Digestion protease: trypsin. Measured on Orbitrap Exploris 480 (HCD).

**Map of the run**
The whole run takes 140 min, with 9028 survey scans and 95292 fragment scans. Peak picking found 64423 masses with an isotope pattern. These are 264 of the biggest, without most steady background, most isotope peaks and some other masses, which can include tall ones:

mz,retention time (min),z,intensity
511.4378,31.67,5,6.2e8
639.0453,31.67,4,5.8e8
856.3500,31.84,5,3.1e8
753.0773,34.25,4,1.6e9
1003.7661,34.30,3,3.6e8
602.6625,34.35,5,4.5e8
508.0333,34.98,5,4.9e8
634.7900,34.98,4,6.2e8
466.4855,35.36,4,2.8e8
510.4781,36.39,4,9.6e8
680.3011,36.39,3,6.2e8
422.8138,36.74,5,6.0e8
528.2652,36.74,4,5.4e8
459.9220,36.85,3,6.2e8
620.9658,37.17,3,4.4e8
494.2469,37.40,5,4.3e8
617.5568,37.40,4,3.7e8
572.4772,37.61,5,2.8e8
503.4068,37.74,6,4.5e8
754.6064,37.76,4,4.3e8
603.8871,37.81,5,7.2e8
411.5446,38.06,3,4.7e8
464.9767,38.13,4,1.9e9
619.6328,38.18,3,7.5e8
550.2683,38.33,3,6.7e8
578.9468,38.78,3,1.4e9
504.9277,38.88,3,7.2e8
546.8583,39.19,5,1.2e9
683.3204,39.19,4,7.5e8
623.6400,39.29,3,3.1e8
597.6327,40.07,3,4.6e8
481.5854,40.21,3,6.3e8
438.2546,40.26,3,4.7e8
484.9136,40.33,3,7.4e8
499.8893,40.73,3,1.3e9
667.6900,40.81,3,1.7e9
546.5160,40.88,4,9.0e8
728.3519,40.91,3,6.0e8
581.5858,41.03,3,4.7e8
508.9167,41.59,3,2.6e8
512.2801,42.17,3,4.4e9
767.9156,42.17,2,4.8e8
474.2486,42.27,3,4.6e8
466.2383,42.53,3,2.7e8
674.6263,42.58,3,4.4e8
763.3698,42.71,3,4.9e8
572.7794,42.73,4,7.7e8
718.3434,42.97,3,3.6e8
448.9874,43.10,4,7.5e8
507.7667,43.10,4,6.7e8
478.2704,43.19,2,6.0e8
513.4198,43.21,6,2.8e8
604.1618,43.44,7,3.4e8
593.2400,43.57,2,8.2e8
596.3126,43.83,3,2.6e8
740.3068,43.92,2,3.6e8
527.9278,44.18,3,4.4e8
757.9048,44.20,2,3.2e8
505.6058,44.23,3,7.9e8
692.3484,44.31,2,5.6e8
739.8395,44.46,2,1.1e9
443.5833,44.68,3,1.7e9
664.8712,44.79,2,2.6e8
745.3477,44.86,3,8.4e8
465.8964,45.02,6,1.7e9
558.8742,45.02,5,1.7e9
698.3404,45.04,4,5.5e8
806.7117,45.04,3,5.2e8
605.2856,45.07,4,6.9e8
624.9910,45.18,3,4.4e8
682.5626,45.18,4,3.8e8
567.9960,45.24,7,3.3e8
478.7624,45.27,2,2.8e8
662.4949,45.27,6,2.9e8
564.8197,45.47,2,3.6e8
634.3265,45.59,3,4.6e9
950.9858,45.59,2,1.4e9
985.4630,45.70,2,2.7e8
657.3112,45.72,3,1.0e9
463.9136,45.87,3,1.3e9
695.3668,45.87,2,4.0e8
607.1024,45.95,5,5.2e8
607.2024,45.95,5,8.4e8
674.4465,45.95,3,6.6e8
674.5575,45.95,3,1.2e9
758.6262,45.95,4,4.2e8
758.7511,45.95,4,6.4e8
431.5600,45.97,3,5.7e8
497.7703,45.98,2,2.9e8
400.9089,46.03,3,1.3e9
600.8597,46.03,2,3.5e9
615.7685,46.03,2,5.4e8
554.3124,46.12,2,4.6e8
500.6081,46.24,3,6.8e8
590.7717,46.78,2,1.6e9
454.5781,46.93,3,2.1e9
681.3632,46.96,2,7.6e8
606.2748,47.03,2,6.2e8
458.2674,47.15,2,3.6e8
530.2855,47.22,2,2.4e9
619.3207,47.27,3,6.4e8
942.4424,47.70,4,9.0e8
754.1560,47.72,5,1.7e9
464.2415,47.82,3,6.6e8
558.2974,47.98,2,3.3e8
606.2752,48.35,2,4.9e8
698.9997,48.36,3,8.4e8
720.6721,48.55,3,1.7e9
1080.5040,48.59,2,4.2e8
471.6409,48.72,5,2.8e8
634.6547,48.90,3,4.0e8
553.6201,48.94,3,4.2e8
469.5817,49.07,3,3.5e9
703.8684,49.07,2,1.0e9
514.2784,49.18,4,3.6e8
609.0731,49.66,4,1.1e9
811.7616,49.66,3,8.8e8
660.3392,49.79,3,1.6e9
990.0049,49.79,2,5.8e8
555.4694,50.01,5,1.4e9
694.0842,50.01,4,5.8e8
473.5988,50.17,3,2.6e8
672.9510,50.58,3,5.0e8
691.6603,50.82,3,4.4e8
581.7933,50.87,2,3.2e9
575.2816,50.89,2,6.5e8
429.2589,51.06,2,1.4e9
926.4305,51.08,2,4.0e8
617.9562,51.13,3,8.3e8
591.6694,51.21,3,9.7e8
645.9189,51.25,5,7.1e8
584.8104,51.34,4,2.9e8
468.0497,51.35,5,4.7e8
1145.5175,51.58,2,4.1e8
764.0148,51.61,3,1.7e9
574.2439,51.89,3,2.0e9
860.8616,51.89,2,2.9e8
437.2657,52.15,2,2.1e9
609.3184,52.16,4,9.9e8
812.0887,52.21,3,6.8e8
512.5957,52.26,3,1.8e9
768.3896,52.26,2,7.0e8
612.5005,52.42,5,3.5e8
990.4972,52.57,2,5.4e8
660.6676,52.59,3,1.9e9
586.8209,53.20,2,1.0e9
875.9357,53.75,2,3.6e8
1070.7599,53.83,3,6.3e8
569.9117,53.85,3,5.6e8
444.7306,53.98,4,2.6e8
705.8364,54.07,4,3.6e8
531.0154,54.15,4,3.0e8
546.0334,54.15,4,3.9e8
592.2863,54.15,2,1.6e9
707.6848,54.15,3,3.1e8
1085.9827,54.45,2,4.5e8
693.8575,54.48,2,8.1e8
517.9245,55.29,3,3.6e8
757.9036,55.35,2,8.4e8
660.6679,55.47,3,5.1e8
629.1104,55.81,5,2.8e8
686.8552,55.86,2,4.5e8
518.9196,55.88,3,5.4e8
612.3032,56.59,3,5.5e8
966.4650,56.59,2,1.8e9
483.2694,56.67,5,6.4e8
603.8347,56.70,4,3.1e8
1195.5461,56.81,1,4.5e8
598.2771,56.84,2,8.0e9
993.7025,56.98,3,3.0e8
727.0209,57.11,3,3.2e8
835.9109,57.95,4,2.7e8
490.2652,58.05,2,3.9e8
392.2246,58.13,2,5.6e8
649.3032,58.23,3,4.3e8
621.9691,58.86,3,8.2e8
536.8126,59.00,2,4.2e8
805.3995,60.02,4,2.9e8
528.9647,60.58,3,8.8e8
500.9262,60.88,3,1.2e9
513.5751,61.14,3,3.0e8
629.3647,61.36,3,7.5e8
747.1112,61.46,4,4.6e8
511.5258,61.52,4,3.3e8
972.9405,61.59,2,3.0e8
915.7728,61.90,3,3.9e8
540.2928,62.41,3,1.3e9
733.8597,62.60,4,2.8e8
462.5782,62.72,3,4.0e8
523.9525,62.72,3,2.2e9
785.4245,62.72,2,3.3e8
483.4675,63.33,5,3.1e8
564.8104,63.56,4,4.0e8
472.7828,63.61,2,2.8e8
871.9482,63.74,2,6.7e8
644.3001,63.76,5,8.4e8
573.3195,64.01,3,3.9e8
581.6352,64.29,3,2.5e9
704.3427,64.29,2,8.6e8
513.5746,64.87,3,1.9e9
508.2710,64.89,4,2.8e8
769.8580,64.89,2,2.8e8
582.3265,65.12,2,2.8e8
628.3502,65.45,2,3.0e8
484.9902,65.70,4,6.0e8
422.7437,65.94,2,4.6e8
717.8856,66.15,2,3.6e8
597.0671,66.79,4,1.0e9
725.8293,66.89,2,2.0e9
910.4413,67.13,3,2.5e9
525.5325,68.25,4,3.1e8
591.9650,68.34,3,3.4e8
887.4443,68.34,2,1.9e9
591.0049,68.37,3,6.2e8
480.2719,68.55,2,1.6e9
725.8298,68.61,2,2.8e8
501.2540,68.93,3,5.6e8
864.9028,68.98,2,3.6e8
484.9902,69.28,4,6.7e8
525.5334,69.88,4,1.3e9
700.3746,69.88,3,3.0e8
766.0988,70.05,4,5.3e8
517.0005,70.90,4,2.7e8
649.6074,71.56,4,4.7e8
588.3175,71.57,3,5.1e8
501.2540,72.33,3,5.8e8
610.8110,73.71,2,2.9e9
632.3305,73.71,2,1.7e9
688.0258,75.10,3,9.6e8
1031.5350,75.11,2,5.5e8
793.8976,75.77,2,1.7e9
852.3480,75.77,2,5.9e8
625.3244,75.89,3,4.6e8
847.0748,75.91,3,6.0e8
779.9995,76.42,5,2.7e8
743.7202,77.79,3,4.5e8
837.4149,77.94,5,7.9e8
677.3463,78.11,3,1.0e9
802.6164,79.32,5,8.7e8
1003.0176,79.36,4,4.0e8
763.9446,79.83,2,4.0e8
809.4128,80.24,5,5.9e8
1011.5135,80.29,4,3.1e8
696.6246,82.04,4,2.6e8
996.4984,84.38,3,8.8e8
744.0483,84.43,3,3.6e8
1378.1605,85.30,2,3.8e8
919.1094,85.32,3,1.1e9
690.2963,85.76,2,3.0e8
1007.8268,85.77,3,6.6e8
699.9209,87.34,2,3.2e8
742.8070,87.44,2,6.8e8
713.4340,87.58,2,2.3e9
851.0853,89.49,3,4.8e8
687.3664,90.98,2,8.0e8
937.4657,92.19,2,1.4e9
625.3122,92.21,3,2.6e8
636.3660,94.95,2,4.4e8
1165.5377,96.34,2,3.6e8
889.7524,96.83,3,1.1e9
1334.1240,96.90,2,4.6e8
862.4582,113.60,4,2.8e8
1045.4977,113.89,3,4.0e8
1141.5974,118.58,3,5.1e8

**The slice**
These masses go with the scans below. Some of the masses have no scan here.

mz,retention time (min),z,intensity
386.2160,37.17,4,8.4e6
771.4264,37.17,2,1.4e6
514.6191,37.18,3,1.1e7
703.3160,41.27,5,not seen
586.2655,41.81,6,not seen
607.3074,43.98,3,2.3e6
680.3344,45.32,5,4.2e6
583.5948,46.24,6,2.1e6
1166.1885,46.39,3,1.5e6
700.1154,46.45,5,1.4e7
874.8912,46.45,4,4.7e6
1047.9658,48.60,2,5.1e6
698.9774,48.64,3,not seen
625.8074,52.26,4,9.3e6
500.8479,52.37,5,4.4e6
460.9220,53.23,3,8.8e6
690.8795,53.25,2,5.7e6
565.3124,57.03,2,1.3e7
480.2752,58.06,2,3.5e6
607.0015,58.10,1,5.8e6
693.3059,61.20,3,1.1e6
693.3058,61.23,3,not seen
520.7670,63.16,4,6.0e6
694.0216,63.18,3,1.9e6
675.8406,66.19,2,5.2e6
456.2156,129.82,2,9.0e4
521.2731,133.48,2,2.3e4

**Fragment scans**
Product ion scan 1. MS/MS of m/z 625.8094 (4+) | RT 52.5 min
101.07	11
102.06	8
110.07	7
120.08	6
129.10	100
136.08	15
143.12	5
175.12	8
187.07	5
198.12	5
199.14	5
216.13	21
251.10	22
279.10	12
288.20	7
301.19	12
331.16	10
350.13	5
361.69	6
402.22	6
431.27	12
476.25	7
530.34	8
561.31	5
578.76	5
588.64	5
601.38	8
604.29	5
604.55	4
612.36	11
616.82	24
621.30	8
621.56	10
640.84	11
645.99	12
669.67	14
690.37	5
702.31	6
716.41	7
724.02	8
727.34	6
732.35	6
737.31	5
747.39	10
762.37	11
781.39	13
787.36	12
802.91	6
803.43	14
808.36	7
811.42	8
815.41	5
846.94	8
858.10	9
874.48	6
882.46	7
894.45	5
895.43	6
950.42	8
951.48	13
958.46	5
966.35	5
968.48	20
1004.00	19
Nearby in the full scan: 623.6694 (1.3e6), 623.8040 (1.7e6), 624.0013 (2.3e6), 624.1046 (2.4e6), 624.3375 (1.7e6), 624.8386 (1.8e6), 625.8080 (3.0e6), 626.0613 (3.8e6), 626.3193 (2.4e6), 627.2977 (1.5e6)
Ions assigned:
y1	175.12
y3	431.27
y4	530.34
y5	601.38
y5(2+)	301.19
y6	716.41
y7	803.43
y7(2+)	402.22
y8	874.48
y11(2+)	640.84
y12(2+)	690.37
y13(2+)	747.39
y14(2+)	811.42
y15(2+)	846.94
y16(2+)	882.46
y16(3+)	588.64
y18(2+)	968.48
y18(3+)	645.99
y19(2+)	1004.00
y19(3+)	669.67
y20(3+)	724.02
y21(3+)	762.37
b2	216.13
b3	331.16
b7	737.31
b14(2+)	732.35
b18(2+)	950.42
y14-NH3(2+)	802.91
b2-H2O	198.12
parent-H2O(4+)	621.30
parent-NH3(4+)	621.56
int(DA)	187.07
int(DY-CO)	251.10
int(DY)	279.10
int(DYA)	350.13
imm Q	101.07
imm Y	136.08
Best match: SKDYAGDAAQNVKDYASDAVQKR (99%)

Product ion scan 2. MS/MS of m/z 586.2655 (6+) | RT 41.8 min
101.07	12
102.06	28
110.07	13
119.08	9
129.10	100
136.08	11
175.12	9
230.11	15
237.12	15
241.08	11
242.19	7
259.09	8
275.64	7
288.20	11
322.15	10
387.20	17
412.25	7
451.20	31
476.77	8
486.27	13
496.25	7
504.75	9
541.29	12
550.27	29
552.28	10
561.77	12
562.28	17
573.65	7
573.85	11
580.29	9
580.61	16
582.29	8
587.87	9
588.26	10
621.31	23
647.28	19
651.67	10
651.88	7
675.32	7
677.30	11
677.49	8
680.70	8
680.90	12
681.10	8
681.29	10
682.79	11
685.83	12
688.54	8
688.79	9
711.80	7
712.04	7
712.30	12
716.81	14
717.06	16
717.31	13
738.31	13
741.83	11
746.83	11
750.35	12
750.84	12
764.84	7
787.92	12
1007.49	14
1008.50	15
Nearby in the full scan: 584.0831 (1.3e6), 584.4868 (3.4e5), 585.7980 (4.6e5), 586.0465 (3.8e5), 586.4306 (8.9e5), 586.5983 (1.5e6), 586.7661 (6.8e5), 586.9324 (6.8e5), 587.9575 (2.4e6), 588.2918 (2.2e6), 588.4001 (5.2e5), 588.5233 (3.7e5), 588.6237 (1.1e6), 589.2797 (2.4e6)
Ions assigned:
y1	175.12
y2	322.15
y3	451.20
y4	550.27
y4(2+)	275.64
y12(2+)	675.32
b2	242.19
y3-CH4SO	387.20
y4-CH4SO	486.27
b9-H2O(2+)	476.77
b14-NH3(2+)	764.84
imm E	102.06
imm H	110.07
Best match: IKETVVGKDDDDDDDHGDGHGGLKDDDVVEM[Oxidation]R (60%) / another sequence or form (40%)

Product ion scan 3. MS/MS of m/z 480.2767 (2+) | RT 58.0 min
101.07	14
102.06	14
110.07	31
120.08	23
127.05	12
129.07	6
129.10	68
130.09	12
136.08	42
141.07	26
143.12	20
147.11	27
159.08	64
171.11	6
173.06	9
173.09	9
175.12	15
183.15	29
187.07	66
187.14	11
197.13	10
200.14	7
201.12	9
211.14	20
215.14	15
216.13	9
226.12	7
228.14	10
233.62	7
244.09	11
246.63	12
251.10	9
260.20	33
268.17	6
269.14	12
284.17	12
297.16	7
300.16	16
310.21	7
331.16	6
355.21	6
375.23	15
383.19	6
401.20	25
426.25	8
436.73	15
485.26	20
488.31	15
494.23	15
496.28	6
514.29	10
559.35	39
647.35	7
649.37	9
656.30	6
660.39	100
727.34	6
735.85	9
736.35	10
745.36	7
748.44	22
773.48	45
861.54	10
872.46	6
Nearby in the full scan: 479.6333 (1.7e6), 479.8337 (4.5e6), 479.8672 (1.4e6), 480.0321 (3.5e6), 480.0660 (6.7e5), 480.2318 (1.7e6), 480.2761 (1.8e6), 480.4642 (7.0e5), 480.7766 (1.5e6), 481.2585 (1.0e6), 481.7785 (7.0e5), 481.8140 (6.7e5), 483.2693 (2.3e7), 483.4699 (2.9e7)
Ions assigned:
y1	147.11
y2	260.20
y3	375.23
y4	488.31
y5	559.35
y6	660.39
y7	773.48
b2	187.07
b3	300.16
b4	401.20
y1-H2O	129.10
y1-NH3	130.09
b4-H2O	383.19
a2	159.08
int(TA)	173.09
int(IT-CO)	187.14
int(IT-H2O)	197.13
int(IT)	215.14
imm E	102.06
Best match: GEITAIDIK (99%)

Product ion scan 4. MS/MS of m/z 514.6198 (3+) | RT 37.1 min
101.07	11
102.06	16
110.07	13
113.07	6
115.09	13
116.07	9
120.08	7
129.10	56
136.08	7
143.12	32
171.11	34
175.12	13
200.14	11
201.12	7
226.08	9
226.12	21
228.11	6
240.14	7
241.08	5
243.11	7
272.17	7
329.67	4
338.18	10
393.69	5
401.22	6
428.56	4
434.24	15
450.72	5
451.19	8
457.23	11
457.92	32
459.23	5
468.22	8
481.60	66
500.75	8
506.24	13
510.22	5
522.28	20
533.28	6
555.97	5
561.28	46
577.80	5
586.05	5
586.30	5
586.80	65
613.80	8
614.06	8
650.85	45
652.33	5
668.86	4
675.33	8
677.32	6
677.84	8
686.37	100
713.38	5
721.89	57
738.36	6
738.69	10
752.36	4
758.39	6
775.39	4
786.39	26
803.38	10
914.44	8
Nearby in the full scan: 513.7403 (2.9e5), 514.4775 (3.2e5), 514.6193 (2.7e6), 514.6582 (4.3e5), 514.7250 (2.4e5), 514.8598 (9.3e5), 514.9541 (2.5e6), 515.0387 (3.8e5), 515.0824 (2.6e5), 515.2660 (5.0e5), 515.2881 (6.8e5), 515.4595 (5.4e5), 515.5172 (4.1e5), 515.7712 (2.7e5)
Ions assigned:
y1	175.12
y6(2+)	401.22
y8(2+)	522.28
y9(2+)	586.80
y10(2+)	650.85
y10(3+)	434.24
y11(2+)	686.37
y11(3+)	457.92
y12(2+)	721.89
y12(3+)	481.60
b2	171.11
y9-H2O(2+)	577.80
y12-NH3(2+)	713.38
b10-NH3(2+)	533.28
a2	143.12
int(AK)	200.14
imm Q	101.07
imm E	102.06
Best match: VAAKELEQVNRER (99%)

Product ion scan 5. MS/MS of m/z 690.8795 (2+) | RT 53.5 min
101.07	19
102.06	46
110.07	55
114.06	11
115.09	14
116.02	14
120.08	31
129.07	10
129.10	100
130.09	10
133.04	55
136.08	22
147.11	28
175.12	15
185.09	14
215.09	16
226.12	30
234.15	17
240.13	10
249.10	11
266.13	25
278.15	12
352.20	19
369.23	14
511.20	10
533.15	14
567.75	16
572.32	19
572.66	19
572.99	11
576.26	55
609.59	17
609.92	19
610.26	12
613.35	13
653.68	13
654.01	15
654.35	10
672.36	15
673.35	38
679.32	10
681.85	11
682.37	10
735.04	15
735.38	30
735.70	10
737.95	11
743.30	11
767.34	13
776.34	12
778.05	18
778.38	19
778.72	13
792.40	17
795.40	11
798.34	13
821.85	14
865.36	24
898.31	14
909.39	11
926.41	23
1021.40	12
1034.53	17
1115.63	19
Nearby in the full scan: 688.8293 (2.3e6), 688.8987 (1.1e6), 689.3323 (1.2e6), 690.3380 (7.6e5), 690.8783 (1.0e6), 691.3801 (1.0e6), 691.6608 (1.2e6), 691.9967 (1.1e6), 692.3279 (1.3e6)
Ions assigned:
y1	147.11
y2	234.15
y10	1115.63
b2	266.13
b6	679.32
b7	792.40
b9	1034.53
y1-H2O	129.10
y1-NH3	130.09
y5-NH3	572.32
y11-H2O(2+)	613.35
b2-NH3	249.10
parent-NH3(2+)	682.37
imm Q	101.07
imm E	102.06
imm H	110.07
Best match: HQQEGVILELSK (99%)

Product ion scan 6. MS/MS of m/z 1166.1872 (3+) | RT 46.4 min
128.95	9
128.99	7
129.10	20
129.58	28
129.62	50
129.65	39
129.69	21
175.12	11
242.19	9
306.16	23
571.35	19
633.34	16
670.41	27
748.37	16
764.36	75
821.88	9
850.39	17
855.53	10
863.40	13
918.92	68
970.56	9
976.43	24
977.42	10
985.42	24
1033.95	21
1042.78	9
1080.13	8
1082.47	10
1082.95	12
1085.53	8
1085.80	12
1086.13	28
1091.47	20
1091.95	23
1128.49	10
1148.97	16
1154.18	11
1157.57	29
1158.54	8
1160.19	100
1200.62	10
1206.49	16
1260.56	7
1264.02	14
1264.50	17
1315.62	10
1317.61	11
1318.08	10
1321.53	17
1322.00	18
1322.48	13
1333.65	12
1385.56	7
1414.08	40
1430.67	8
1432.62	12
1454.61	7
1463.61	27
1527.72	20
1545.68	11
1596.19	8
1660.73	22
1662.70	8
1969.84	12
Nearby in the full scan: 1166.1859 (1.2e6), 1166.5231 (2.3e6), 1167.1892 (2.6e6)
Ions assigned:
y1	175.12
y2	306.16
y5	633.34
y6	748.37
y7	863.40
y12	1333.65
y14	1527.72
y14(2+)	764.36
y15(2+)	821.88
y16(2+)	850.39
y17(2+)	918.92
y18(2+)	976.43
y19(2+)	1033.95
y20(2+)	1091.47
y21(2+)	1148.97
y22(2+)	1206.49
y23(2+)	1264.02
y24(2+)	1321.53
y25(2+)	1385.56
y26(2+)	1414.08
y27(2+)	1463.61
y29(3+)	1042.78
y31(3+)	1128.49
b2	242.19
b5	571.35
b6	670.41
b8	855.53
b9	970.56
b11	1200.62
b13	1430.67
b14	1545.68
b15	1660.73
b18	1969.84
b18(2+)	985.42
b20(2+)	1082.47
b27(2+)	1432.62
b30(2+)	1596.19
y20-NH3(2+)	1082.95
y27-H2O(2+)	1454.61
parent-H2O(3+)	1160.19
Best match: IKETVVGKDDDDDDDHGDGHGGLKDDDVVEMR (99%)

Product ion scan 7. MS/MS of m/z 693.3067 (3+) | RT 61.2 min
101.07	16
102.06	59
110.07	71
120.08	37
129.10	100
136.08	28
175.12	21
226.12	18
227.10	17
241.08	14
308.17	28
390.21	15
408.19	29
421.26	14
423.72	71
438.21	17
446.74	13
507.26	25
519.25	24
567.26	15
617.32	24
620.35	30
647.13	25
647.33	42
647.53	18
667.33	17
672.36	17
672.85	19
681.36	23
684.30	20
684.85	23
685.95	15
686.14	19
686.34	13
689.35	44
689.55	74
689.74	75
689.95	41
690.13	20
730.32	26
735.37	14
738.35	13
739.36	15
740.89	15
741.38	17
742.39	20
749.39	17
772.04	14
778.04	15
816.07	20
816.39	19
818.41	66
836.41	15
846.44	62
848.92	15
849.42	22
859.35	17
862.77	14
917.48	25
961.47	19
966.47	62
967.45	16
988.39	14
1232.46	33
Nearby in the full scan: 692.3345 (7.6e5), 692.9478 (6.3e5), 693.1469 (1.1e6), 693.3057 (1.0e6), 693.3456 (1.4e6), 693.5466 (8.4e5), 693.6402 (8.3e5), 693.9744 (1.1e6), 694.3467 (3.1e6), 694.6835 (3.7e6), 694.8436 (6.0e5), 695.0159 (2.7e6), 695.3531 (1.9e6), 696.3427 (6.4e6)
Ions assigned:
y3	408.19
y4	507.26
y5	620.35
y6	749.39
y7	846.44
y7(2+)	423.72
y8	961.47
b7	859.35
b8	988.39
b10	1232.46
y1-H2O	129.10
imm E	102.06
Best match: C[Pyro-carbamidomethyl]KETEVEEEDPELVTC[Carbamidomethyl]K (70%) / another sequence or form (30%)

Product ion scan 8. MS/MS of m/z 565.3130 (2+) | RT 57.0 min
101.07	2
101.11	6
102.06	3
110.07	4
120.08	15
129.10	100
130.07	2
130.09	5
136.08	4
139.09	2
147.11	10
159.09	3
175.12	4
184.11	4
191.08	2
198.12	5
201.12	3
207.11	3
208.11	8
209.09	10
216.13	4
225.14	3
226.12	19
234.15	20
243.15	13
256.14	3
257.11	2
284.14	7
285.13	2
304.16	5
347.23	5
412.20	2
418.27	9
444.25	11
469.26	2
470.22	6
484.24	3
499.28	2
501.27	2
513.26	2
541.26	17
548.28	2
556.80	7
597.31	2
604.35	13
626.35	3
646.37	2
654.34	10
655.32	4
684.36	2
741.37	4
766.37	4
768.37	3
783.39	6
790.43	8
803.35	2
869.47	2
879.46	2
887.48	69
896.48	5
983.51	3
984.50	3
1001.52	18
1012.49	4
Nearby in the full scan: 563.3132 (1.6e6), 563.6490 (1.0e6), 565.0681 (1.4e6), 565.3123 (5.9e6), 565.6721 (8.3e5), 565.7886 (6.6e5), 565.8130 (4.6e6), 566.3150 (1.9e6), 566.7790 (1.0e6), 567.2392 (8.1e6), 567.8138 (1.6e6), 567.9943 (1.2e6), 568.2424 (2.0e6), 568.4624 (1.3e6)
Ions assigned:
y1	147.11
y2	234.15
y3	347.23
y4	418.27
y5	604.35
y6	790.43
y7	887.48
y7(2+)	444.25
y8	1001.52
y8(2+)	501.27
b2	243.15
b6	783.39
b7	896.48
b8	983.51
y1-H2O	129.10
y1-NH3	130.09
y2-H2O	216.13
y4-NH3(2+)	201.12
y7-H2O	869.47
y8-NH3	984.50
b2-H2O	225.14
b2-NH3	226.12
b6-NH3	766.37
b7-NH3	879.46
a1	101.11
parent-NH3(2+)	556.80
int(PW-CO)	256.14
int(PW)	284.14
int(PWW)	470.22
int(PWWA)	541.26
int(PWWAI)	654.34
int(PWWAIS)	741.37
imm W	159.09
Best match: KNPWWAISK (99%)

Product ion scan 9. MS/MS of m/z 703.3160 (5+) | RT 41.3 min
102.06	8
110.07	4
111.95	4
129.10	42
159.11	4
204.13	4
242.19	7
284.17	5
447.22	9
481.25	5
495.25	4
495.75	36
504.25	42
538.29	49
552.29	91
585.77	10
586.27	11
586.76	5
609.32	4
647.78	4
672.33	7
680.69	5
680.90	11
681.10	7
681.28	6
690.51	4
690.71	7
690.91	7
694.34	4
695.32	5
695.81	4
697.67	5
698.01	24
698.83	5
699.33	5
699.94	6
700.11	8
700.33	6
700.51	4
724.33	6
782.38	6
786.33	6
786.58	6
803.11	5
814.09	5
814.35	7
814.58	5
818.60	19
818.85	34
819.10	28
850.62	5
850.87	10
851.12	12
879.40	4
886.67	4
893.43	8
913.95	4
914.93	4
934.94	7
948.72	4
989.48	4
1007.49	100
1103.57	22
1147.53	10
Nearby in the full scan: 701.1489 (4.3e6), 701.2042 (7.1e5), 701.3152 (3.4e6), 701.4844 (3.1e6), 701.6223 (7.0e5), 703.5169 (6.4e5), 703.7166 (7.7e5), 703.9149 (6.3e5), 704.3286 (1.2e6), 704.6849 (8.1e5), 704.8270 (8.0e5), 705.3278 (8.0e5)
Ions assigned:
y7	879.40
y24(3+)	886.67
y31(5+)	680.69
b2	242.19
parent-CH4SO(5+)	690.51
imm E	102.06
imm H	110.07
y31(5+) isotope	680.90
y31(5+) 2nd isotope	681.10
parent-CH4SO(5+) isotope	690.71
parent-CH4SO(5+) 2nd isotope	690.91
Best match: IKETVVGKDDDDDDDHGDGHGGLKDDDVVEM[Oxidation]R (60%) / another sequence or form (40%)

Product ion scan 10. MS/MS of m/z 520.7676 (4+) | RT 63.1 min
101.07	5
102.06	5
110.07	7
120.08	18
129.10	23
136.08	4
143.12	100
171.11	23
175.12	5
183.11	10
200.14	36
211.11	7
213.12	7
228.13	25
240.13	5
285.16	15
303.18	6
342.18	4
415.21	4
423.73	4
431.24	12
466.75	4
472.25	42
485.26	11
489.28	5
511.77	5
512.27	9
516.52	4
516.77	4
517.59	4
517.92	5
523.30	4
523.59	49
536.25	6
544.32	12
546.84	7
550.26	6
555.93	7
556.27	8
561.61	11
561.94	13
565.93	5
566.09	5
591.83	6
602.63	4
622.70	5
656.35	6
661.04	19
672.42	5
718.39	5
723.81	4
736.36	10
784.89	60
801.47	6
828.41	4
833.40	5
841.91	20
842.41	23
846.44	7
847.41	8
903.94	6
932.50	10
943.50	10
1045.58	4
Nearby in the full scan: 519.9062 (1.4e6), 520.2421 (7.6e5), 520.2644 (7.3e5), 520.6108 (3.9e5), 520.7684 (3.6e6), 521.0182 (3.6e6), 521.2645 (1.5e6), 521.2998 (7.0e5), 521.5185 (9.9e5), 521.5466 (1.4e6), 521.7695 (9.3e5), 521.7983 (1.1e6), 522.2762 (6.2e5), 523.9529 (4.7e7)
Ions assigned:
y1	175.12
y3	303.18
y4	431.24
y5	544.32
y6	672.42
y8	932.50
y8(2+)	466.75
y9	1045.58
y9(2+)	523.30
y10(2+)	591.83
y11(2+)	656.35
y12(2+)	736.36
y13(2+)	784.89
y13(3+)	523.59
y14(2+)	841.91
y14(3+)	561.61
b2	171.11
b3	285.16
y14-NH3(2+)	833.40
a2	143.12
int(IN-CO)	200.14
int(IN)	228.13
int(NLN)	342.18
imm Q	101.07
imm E	102.06
imm H	110.07
y14(3+) isotope	561.94
y14(2+) isotope	842.41
Best match: GINLNPC[Carbamidomethyl]EHIMEKIQAGR (99%)

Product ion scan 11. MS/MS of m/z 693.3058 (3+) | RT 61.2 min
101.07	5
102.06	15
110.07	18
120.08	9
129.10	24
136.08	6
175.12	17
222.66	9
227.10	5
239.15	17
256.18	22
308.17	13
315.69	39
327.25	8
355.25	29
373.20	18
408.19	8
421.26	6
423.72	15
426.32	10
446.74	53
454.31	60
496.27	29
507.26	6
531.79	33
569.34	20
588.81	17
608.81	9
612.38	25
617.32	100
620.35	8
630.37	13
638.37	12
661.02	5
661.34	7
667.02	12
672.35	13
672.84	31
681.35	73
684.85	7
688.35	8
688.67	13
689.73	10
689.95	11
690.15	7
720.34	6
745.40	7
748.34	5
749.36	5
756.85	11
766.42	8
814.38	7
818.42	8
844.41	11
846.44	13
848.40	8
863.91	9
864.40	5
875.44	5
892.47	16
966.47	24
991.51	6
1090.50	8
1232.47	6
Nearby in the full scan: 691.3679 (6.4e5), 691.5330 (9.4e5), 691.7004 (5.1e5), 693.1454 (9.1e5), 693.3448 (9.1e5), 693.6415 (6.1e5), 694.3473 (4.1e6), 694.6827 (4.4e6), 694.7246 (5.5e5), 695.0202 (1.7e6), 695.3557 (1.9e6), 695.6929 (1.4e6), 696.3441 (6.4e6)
Ions assigned:
y3	408.19
y4	507.26
y5	620.35
y7	846.44
y7(2+)	423.72
y9	1090.50
b10	1232.47
y1-H2O	129.10
imm E	102.06
Best match: C[Pyro-carbamidomethyl]KETEVEEEDPELVTC[Carbamidomethyl]K (35%) / another sequence or form (65%)

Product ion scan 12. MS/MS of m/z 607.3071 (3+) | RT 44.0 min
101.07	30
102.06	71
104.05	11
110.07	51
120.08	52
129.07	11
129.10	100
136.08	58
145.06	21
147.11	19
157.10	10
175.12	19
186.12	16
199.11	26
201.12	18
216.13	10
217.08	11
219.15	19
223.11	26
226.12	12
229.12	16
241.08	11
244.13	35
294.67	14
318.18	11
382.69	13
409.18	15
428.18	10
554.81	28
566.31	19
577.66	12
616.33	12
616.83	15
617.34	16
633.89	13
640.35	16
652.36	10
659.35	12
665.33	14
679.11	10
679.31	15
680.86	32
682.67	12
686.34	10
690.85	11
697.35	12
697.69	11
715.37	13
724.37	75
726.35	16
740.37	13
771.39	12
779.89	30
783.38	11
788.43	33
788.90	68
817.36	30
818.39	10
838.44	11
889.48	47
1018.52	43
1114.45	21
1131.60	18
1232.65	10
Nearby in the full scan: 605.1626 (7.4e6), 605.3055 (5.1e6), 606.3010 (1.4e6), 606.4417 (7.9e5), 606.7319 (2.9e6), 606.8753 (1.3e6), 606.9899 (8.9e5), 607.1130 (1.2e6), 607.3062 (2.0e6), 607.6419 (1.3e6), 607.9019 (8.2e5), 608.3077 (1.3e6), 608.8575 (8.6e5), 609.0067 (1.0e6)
Ions assigned:
y1	147.11
y3	318.18
y4(2+)	216.13
y8	788.43
y9	889.48
y10	1018.52
y11	1131.60
y12	1232.65
y12(2+)	616.83
y13(2+)	652.36
y14(2+)	680.86
y15(2+)	724.37
y16(2+)	788.90
y17(2+)	838.44
b2	145.06
b3	244.13
y1-H2O	129.10
y8-NH3	771.39
y15-H2O(2+)	715.37
y16-H2O(2+)	779.89
b3-H2O	226.12
imm E	102.06
Best match: SGVESGATLETGGDKLGNK (99%)

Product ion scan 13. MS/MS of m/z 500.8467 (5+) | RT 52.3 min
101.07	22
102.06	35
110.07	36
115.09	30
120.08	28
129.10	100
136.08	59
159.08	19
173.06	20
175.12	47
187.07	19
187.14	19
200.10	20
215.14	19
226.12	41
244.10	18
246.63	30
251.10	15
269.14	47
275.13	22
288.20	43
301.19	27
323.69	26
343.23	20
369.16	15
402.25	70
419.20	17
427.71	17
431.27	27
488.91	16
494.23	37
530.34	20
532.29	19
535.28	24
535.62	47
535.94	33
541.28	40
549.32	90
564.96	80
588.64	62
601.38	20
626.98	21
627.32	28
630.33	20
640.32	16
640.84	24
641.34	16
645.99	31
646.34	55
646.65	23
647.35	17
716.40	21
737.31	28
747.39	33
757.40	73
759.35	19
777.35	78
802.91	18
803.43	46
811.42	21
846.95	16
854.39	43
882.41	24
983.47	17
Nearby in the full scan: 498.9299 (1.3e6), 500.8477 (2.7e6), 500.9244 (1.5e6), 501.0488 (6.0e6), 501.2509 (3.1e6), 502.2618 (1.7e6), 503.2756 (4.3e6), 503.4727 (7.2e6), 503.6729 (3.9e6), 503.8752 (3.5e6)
Same neutral mass as scan 1, in a different charge state and at about the same time. Recurring here: scan 1's y6, y7, y11(2+), y13(2+), y14(2+), y15(2+), y16(3+) and y18(3+).
Ions assigned:
y1	175.12
y3	431.27
y4	530.34
y5	601.38
y5(2+)	301.19
y6	716.40
y7	803.43
y11(2+)	640.84
y13(2+)	747.39
y14(2+)	811.42
y14(3+)	541.28
y15(2+)	846.95
y15(3+)	564.96
y16(3+)	588.64
y17(3+)	626.98
y18(3+)	645.99
b4	494.23
b7	737.31
b7(2+)	369.16
y14-NH3(2+)	802.91
int(AGD)	244.10
imm Q	101.07
imm Y	136.08
y17(3+) isotope	627.32
Best match: SKDYAGDAAQNVKDYASDAVQKR (99%)

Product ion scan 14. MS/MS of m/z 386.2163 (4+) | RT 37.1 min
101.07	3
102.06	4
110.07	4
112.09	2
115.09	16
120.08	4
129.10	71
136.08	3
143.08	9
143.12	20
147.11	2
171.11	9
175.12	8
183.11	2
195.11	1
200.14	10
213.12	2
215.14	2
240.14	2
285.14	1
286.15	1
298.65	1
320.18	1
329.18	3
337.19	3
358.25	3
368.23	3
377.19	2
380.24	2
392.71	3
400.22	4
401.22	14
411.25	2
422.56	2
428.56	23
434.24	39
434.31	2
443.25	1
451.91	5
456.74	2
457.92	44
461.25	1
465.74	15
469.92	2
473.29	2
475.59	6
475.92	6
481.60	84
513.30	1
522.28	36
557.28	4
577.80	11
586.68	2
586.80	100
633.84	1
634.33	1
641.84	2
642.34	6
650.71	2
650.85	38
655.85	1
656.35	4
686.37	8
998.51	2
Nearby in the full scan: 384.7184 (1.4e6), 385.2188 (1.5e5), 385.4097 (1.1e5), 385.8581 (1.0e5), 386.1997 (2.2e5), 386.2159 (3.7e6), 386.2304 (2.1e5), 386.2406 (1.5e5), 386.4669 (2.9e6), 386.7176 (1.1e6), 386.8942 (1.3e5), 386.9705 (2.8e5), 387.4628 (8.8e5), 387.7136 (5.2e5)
Same neutral mass as scan 4, at another charge and at about the same time. Shared peaks include that scan's y6(2+), y8(2+), y9(2+), y10(2+), y10(3+), y11(2+), y11(3+) and y12(3+).
Ions assigned:
y1	175.12
y5(2+)	337.19
y6(2+)	401.22
y7(2+)	465.74
y8(2+)	522.28
y9(2+)	586.80
y10(2+)	650.85
y10(3+)	434.24
y11(2+)	686.37
y11(3+)	457.92
y12(3+)	481.60
b2	171.11
y4-NH3	557.28
y5-NH3	656.35
y6-NH3(2+)	392.71
y7-H2O(2+)	456.74
y9-H2O(2+)	577.80
y10-H2O(2+)	641.84
y10-NH3(2+)	642.34
a2	143.12
int(AA-CO)	115.09
int(AA)	143.08
int(AK)	200.14
int(AKE)	329.18
int(AAKE)	400.22
imm Q	101.07
imm E	102.06
imm R-NH3	112.09
Best match: VAAKELEQVNRER (99%)

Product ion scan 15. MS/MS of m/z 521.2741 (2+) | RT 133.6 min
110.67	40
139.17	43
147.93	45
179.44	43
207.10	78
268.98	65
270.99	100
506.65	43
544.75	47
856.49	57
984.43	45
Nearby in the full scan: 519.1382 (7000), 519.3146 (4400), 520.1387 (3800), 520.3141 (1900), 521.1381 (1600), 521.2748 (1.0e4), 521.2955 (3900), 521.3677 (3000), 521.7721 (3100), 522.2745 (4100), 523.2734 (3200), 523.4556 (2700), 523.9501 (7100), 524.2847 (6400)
Ions assigned:
y2	207.10
Best match: RSM[Oxidation]STKKST (60%) / another sequence or form (40%)

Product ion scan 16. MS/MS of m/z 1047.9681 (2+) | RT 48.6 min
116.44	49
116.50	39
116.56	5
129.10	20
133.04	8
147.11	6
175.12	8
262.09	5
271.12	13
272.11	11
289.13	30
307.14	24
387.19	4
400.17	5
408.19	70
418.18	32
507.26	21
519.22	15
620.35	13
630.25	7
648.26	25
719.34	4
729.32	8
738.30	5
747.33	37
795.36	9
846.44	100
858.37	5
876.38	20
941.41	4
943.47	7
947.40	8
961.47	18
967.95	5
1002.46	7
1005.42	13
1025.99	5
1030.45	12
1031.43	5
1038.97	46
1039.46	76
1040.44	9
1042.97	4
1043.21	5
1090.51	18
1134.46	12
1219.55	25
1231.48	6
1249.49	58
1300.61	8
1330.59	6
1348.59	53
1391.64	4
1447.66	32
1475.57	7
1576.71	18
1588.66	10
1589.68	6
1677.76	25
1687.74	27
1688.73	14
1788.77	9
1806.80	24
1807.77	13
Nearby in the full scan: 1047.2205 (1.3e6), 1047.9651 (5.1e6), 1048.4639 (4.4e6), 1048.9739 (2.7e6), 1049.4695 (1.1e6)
Ions assigned:
y1	147.11
y2	307.14
y3	408.19
y4	507.26
y7	846.44
y8	961.47
y9	1090.51
y10	1219.55
y11	1348.59
y12	1447.66
y13	1576.71
y14	1677.76
y15	1806.80
y16(2+)	967.95
b2	289.13
b3	418.18
b4	519.22
b5	648.26
b6	747.33
b7	876.38
b8	1005.42
b9	1134.46
b10	1249.49
b12	1475.57
b12(2+)	738.30
b13	1588.66
b14	1687.74
b15	1788.77
y1-H2O	129.10
y8-H2O	943.47
y11-H2O	1330.59
b2-H2O	271.12
b2-NH3	272.11
b3-H2O	400.17
b5-H2O	630.25
b6-H2O	729.32
b7-H2O	858.37
b10-H2O	1231.48
a1	133.04
a6	719.34
parent-H2O(2+)	1038.97
parent-NH3(2+)	1039.46
int(TC[Carbamidomethyl])	262.09
Best match: C[Carbamidomethyl]KETEVEEEDPELVTC[Carbamidomethyl]K (99%)

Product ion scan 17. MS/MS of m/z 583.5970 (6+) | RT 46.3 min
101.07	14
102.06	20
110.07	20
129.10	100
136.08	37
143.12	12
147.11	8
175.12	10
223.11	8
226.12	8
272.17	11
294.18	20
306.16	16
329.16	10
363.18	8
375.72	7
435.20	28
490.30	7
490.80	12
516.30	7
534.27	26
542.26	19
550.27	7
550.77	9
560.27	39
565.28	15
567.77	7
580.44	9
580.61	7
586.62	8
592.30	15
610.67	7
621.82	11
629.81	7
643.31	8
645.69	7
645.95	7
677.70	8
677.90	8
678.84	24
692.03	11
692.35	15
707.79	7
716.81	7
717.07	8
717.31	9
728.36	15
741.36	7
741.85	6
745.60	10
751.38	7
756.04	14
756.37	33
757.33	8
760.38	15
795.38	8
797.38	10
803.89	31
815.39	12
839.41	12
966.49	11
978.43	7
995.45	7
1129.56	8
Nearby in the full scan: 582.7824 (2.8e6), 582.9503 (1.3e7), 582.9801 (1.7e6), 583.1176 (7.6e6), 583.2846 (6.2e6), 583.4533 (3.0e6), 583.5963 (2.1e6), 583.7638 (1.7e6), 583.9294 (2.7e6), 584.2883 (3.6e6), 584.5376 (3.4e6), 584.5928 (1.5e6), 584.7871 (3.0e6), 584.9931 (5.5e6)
Ions assigned:
y1	175.12
y2	306.16
y3	435.20
y4	534.27
y8	978.43
y11-H2O(2+)	629.81
b11-NH3(2+)	592.30
imm E	102.06
imm H	110.07
Best match: IKETVVGKDDDDDDDHGDGHGGLKDDDVVEMR (60%) / another sequence or form (40%)

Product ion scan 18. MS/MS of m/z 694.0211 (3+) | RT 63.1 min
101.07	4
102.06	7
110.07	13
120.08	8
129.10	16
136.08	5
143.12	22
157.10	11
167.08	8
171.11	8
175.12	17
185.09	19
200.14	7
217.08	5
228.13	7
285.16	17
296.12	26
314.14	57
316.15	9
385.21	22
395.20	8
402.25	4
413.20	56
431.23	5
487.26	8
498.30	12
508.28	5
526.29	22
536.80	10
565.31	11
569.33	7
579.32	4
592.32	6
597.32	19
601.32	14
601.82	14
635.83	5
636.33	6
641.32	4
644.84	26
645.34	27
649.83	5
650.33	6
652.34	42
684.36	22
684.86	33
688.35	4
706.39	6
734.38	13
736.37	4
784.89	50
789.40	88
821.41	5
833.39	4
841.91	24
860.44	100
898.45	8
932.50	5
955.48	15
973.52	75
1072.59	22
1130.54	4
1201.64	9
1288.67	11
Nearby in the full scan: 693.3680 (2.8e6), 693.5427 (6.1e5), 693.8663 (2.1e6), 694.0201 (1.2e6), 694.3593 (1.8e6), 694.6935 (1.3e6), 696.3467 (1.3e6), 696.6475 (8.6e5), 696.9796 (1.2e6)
Same neutral mass as scan 10, at another charge and at about the same time. The peaks in common include that scan's b2, b3, y1, y8, y13(2+) and y14(2+).
Ions assigned:
y1	175.12
y8	932.50
y13(2+)	784.89
y14(2+)	841.91
y15(2+)	898.45
y16(2+)	955.48
b2	171.11
b3	285.16
y14-NH3(2+)	833.39
b10-H2O	1130.54
a2	143.12
parent-NH3(3+)	688.35
imm Q	101.07
imm E	102.06
imm H	110.07
Best match: GINLNPC[Carbamidomethyl]EHIMEKIQAGR (90%)

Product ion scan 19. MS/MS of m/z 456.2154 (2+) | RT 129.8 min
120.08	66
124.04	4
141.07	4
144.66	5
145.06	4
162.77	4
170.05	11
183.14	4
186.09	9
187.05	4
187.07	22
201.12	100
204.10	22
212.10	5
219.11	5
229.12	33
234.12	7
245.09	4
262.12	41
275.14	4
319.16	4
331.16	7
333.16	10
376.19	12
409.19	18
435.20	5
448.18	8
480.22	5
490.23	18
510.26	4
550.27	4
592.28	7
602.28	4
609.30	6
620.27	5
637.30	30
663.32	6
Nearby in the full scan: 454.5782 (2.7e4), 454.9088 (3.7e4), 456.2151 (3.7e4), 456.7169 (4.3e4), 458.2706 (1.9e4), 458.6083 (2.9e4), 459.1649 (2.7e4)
Ions assigned:
y2	204.10
y3	275.14
b2	229.12
b3	376.19
b4	490.23
b5	637.30
y2-H2O	186.09
y2-NH3	187.07
b5-NH3	620.27
a2	201.12
a5	609.30
int(FA)	219.11
int(FN-CO)	234.12
int(FN)	262.12
int(NFA)	333.16
int(FNF)	409.19
imm F	120.08
Best match: DLFNFANA (98%)

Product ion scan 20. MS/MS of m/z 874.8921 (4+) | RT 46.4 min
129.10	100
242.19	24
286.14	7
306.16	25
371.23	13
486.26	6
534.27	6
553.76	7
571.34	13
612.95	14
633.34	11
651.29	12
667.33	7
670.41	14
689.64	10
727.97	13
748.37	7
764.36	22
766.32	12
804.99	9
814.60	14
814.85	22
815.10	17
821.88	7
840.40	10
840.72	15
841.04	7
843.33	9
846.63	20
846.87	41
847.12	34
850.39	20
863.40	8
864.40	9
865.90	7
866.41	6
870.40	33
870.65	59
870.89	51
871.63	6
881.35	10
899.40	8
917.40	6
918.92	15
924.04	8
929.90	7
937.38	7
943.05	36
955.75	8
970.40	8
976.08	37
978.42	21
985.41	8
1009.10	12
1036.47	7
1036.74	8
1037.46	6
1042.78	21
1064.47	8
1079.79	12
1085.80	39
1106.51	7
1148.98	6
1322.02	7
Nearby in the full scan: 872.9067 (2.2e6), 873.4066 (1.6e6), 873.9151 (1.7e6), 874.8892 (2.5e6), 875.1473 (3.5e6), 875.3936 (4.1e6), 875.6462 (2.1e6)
Same neutral mass as scan 6, in a different charge state and at about the same time. Recurring here: scan 6's y6, y7, y14(2+), y15(2+), y16(2+), y17(2+), y21(2+) and y29(3+).
Ions assigned:
y2	306.16
y4	534.27
y5	633.34
y6	748.37
y7	863.40
y8	978.42
y9	1106.51
y9(2+)	553.76
y12(2+)	667.33
y14(2+)	764.36
y15(2+)	821.88
y16(2+)	850.39
y17(2+)	918.92
y17(3+)	612.95
y18(3+)	651.29
y19(3+)	689.64
y20(3+)	727.97
y21(2+)	1148.98
y21(3+)	766.32
y24(3+)	881.35
y25(3+)	924.04
y26(3+)	943.05
y27(3+)	976.08
y28(3+)	1009.10
y29(3+)	1042.78
y30(3+)	1085.80
y30(4+)	814.60
y31(4+)	846.63
b2	242.19
b3	371.23
b5	571.34
b6	670.41
b16(2+)	899.40
b18(2+)	985.41
b30(3+)	1064.47
parent-H2O(4+)	870.40
parent-NH3(4+)	870.65
y30(4+) isotope	814.85
y30(4+) 2nd isotope	815.10
y31(4+) isotope	846.87
y31(4+) 2nd isotope	847.12
y7 isotope	864.40
parent-NH3(4+) isotope	870.89
Best match: IKETVVGKDDDDDDDHGDGHGGLKDDDVVEMR (99%)

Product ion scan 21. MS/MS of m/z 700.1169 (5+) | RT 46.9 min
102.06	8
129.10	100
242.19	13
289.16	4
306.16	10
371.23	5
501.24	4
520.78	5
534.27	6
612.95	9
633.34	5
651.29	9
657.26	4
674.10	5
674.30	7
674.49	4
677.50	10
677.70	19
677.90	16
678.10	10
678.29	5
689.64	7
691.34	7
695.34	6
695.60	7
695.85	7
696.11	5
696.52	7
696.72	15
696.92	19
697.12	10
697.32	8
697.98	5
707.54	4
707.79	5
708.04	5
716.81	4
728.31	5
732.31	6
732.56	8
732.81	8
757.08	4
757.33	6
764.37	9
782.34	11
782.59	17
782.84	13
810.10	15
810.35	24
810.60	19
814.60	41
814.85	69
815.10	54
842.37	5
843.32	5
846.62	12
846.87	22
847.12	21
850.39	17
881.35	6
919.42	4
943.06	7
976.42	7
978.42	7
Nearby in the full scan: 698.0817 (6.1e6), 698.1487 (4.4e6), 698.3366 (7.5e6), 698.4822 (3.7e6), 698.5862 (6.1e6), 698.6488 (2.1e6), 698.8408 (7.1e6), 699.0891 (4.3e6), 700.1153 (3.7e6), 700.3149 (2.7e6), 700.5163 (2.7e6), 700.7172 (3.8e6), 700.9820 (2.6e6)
The same neutral mass as scan 6, at another charge. The peaks in common include that scan's b2, y2, y5, y14(2+) and y16(2+).
Ions assigned:
y2	306.16
y4	534.27
y5	633.34
y8	978.42
y14(2+)	764.37
y16(2+)	850.39
y17(3+)	612.95
y18(3+)	651.29
y19(3+)	689.64
y24(3+)	881.35
y26(3+)	943.06
y31(5+)	677.50
b2	242.19
b3	371.23
parent-NH3(5+)	696.72
imm E	102.06
y31(5+) isotope	677.70
y31(5+) 2nd isotope	677.90
y31(5+) 3rd isotope	678.10
parent-NH3(5+) isotope	696.92
parent-NH3(5+) 2nd isotope	697.12
parent-NH3(5+) 3rd isotope	697.32
Best match: IKETVVGKDDDDDDDHGDGHGGLKDDDVVEMR (90%)

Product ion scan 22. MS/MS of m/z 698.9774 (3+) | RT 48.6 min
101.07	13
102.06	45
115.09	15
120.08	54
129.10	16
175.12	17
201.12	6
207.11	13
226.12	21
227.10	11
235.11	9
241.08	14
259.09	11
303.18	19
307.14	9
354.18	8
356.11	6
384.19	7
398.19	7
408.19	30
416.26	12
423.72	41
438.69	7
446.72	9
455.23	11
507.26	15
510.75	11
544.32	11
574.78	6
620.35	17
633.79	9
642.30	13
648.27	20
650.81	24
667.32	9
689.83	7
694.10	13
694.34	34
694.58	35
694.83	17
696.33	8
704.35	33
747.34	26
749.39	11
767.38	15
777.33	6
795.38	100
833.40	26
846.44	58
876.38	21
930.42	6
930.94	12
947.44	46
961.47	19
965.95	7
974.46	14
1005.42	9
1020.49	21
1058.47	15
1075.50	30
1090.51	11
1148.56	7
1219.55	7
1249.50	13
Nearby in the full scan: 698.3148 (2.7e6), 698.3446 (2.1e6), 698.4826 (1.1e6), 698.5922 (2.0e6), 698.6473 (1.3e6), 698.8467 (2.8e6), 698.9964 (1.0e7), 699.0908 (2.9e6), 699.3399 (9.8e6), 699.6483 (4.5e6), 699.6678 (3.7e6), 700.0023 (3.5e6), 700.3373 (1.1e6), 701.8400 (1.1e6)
Same neutral mass as scan 16, at another charge and at about the same time. The peaks in common include that scan's b10, y2, y3, y4, y7, y8, y9 and y10.
Ions assigned:
y2	307.14
y3	408.19
y4	507.26
y5	620.35
y6	749.39
y7	846.44
y7(2+)	423.72
y8	961.47
y9	1090.51
y10	1219.55
b5	648.27
b6	747.34
b7	876.38
b7(2+)	438.69
b8	1005.42
b10	1249.50
y1-H2O	129.10
imm E	102.06
Best match: C[Carbamidomethyl]KETEVEEEDPELVTC[Carbamidomethyl]K (99%)

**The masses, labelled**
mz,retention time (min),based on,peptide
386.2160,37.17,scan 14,VAAKELEQVNRER
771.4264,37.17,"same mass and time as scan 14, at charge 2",VAAKELEQVNRER
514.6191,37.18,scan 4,VAAKELEQVNRER
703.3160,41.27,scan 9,IKETVVGKDDDDDDDHGDGHGGLKDDDVVEM[Oxidation]R (uncertain)
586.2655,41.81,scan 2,IKETVVGKDDDDDDDHGDGHGGLKDDDVVEM[Oxidation]R (uncertain)
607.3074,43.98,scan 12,SGVESGATLETGGDKLGNK
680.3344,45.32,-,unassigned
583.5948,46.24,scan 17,IKETVVGKDDDDDDDHGDGHGGLKDDDVVEMR (uncertain)
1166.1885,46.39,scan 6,IKETVVGKDDDDDDDHGDGHGGLKDDDVVEMR
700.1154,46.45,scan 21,IKETVVGKDDDDDDDHGDGHGGLKDDDVVEMR
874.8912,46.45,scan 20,IKETVVGKDDDDDDDHGDGHGGLKDDDVVEMR
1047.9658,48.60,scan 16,C[Carbamidomethyl]KETEVEEEDPELVTC[Carbamidomethyl]K
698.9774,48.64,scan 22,C[Carbamidomethyl]KETEVEEEDPELVTC[Carbamidomethyl]K
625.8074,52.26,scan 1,SKDYAGDAAQNVKDYASDAVQKR
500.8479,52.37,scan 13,SKDYAGDAAQNVKDYASDAVQKR
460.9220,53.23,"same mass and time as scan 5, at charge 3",HQQEGVILELSK
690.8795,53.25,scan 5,HQQEGVILELSK
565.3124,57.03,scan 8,KNPWWAISK
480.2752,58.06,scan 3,GEITAIDIK
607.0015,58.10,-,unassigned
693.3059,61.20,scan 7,C[Pyro-carbamidomethyl]KETEVEEEDPELVTC[Carbamidomethyl]K (uncertain)
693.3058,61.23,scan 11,C[Pyro-carbamidomethyl]KETEVEEEDPELVTC[Carbamidomethyl]K (only a guess)
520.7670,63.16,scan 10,GINLNPC[Carbamidomethyl]EHIMEKIQAGR
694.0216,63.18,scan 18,GINLNPC[Carbamidomethyl]EHIMEKIQAGR
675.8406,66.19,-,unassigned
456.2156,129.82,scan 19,DLFNFANA
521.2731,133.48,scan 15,RSM[Oxidation]STKKST (uncertain)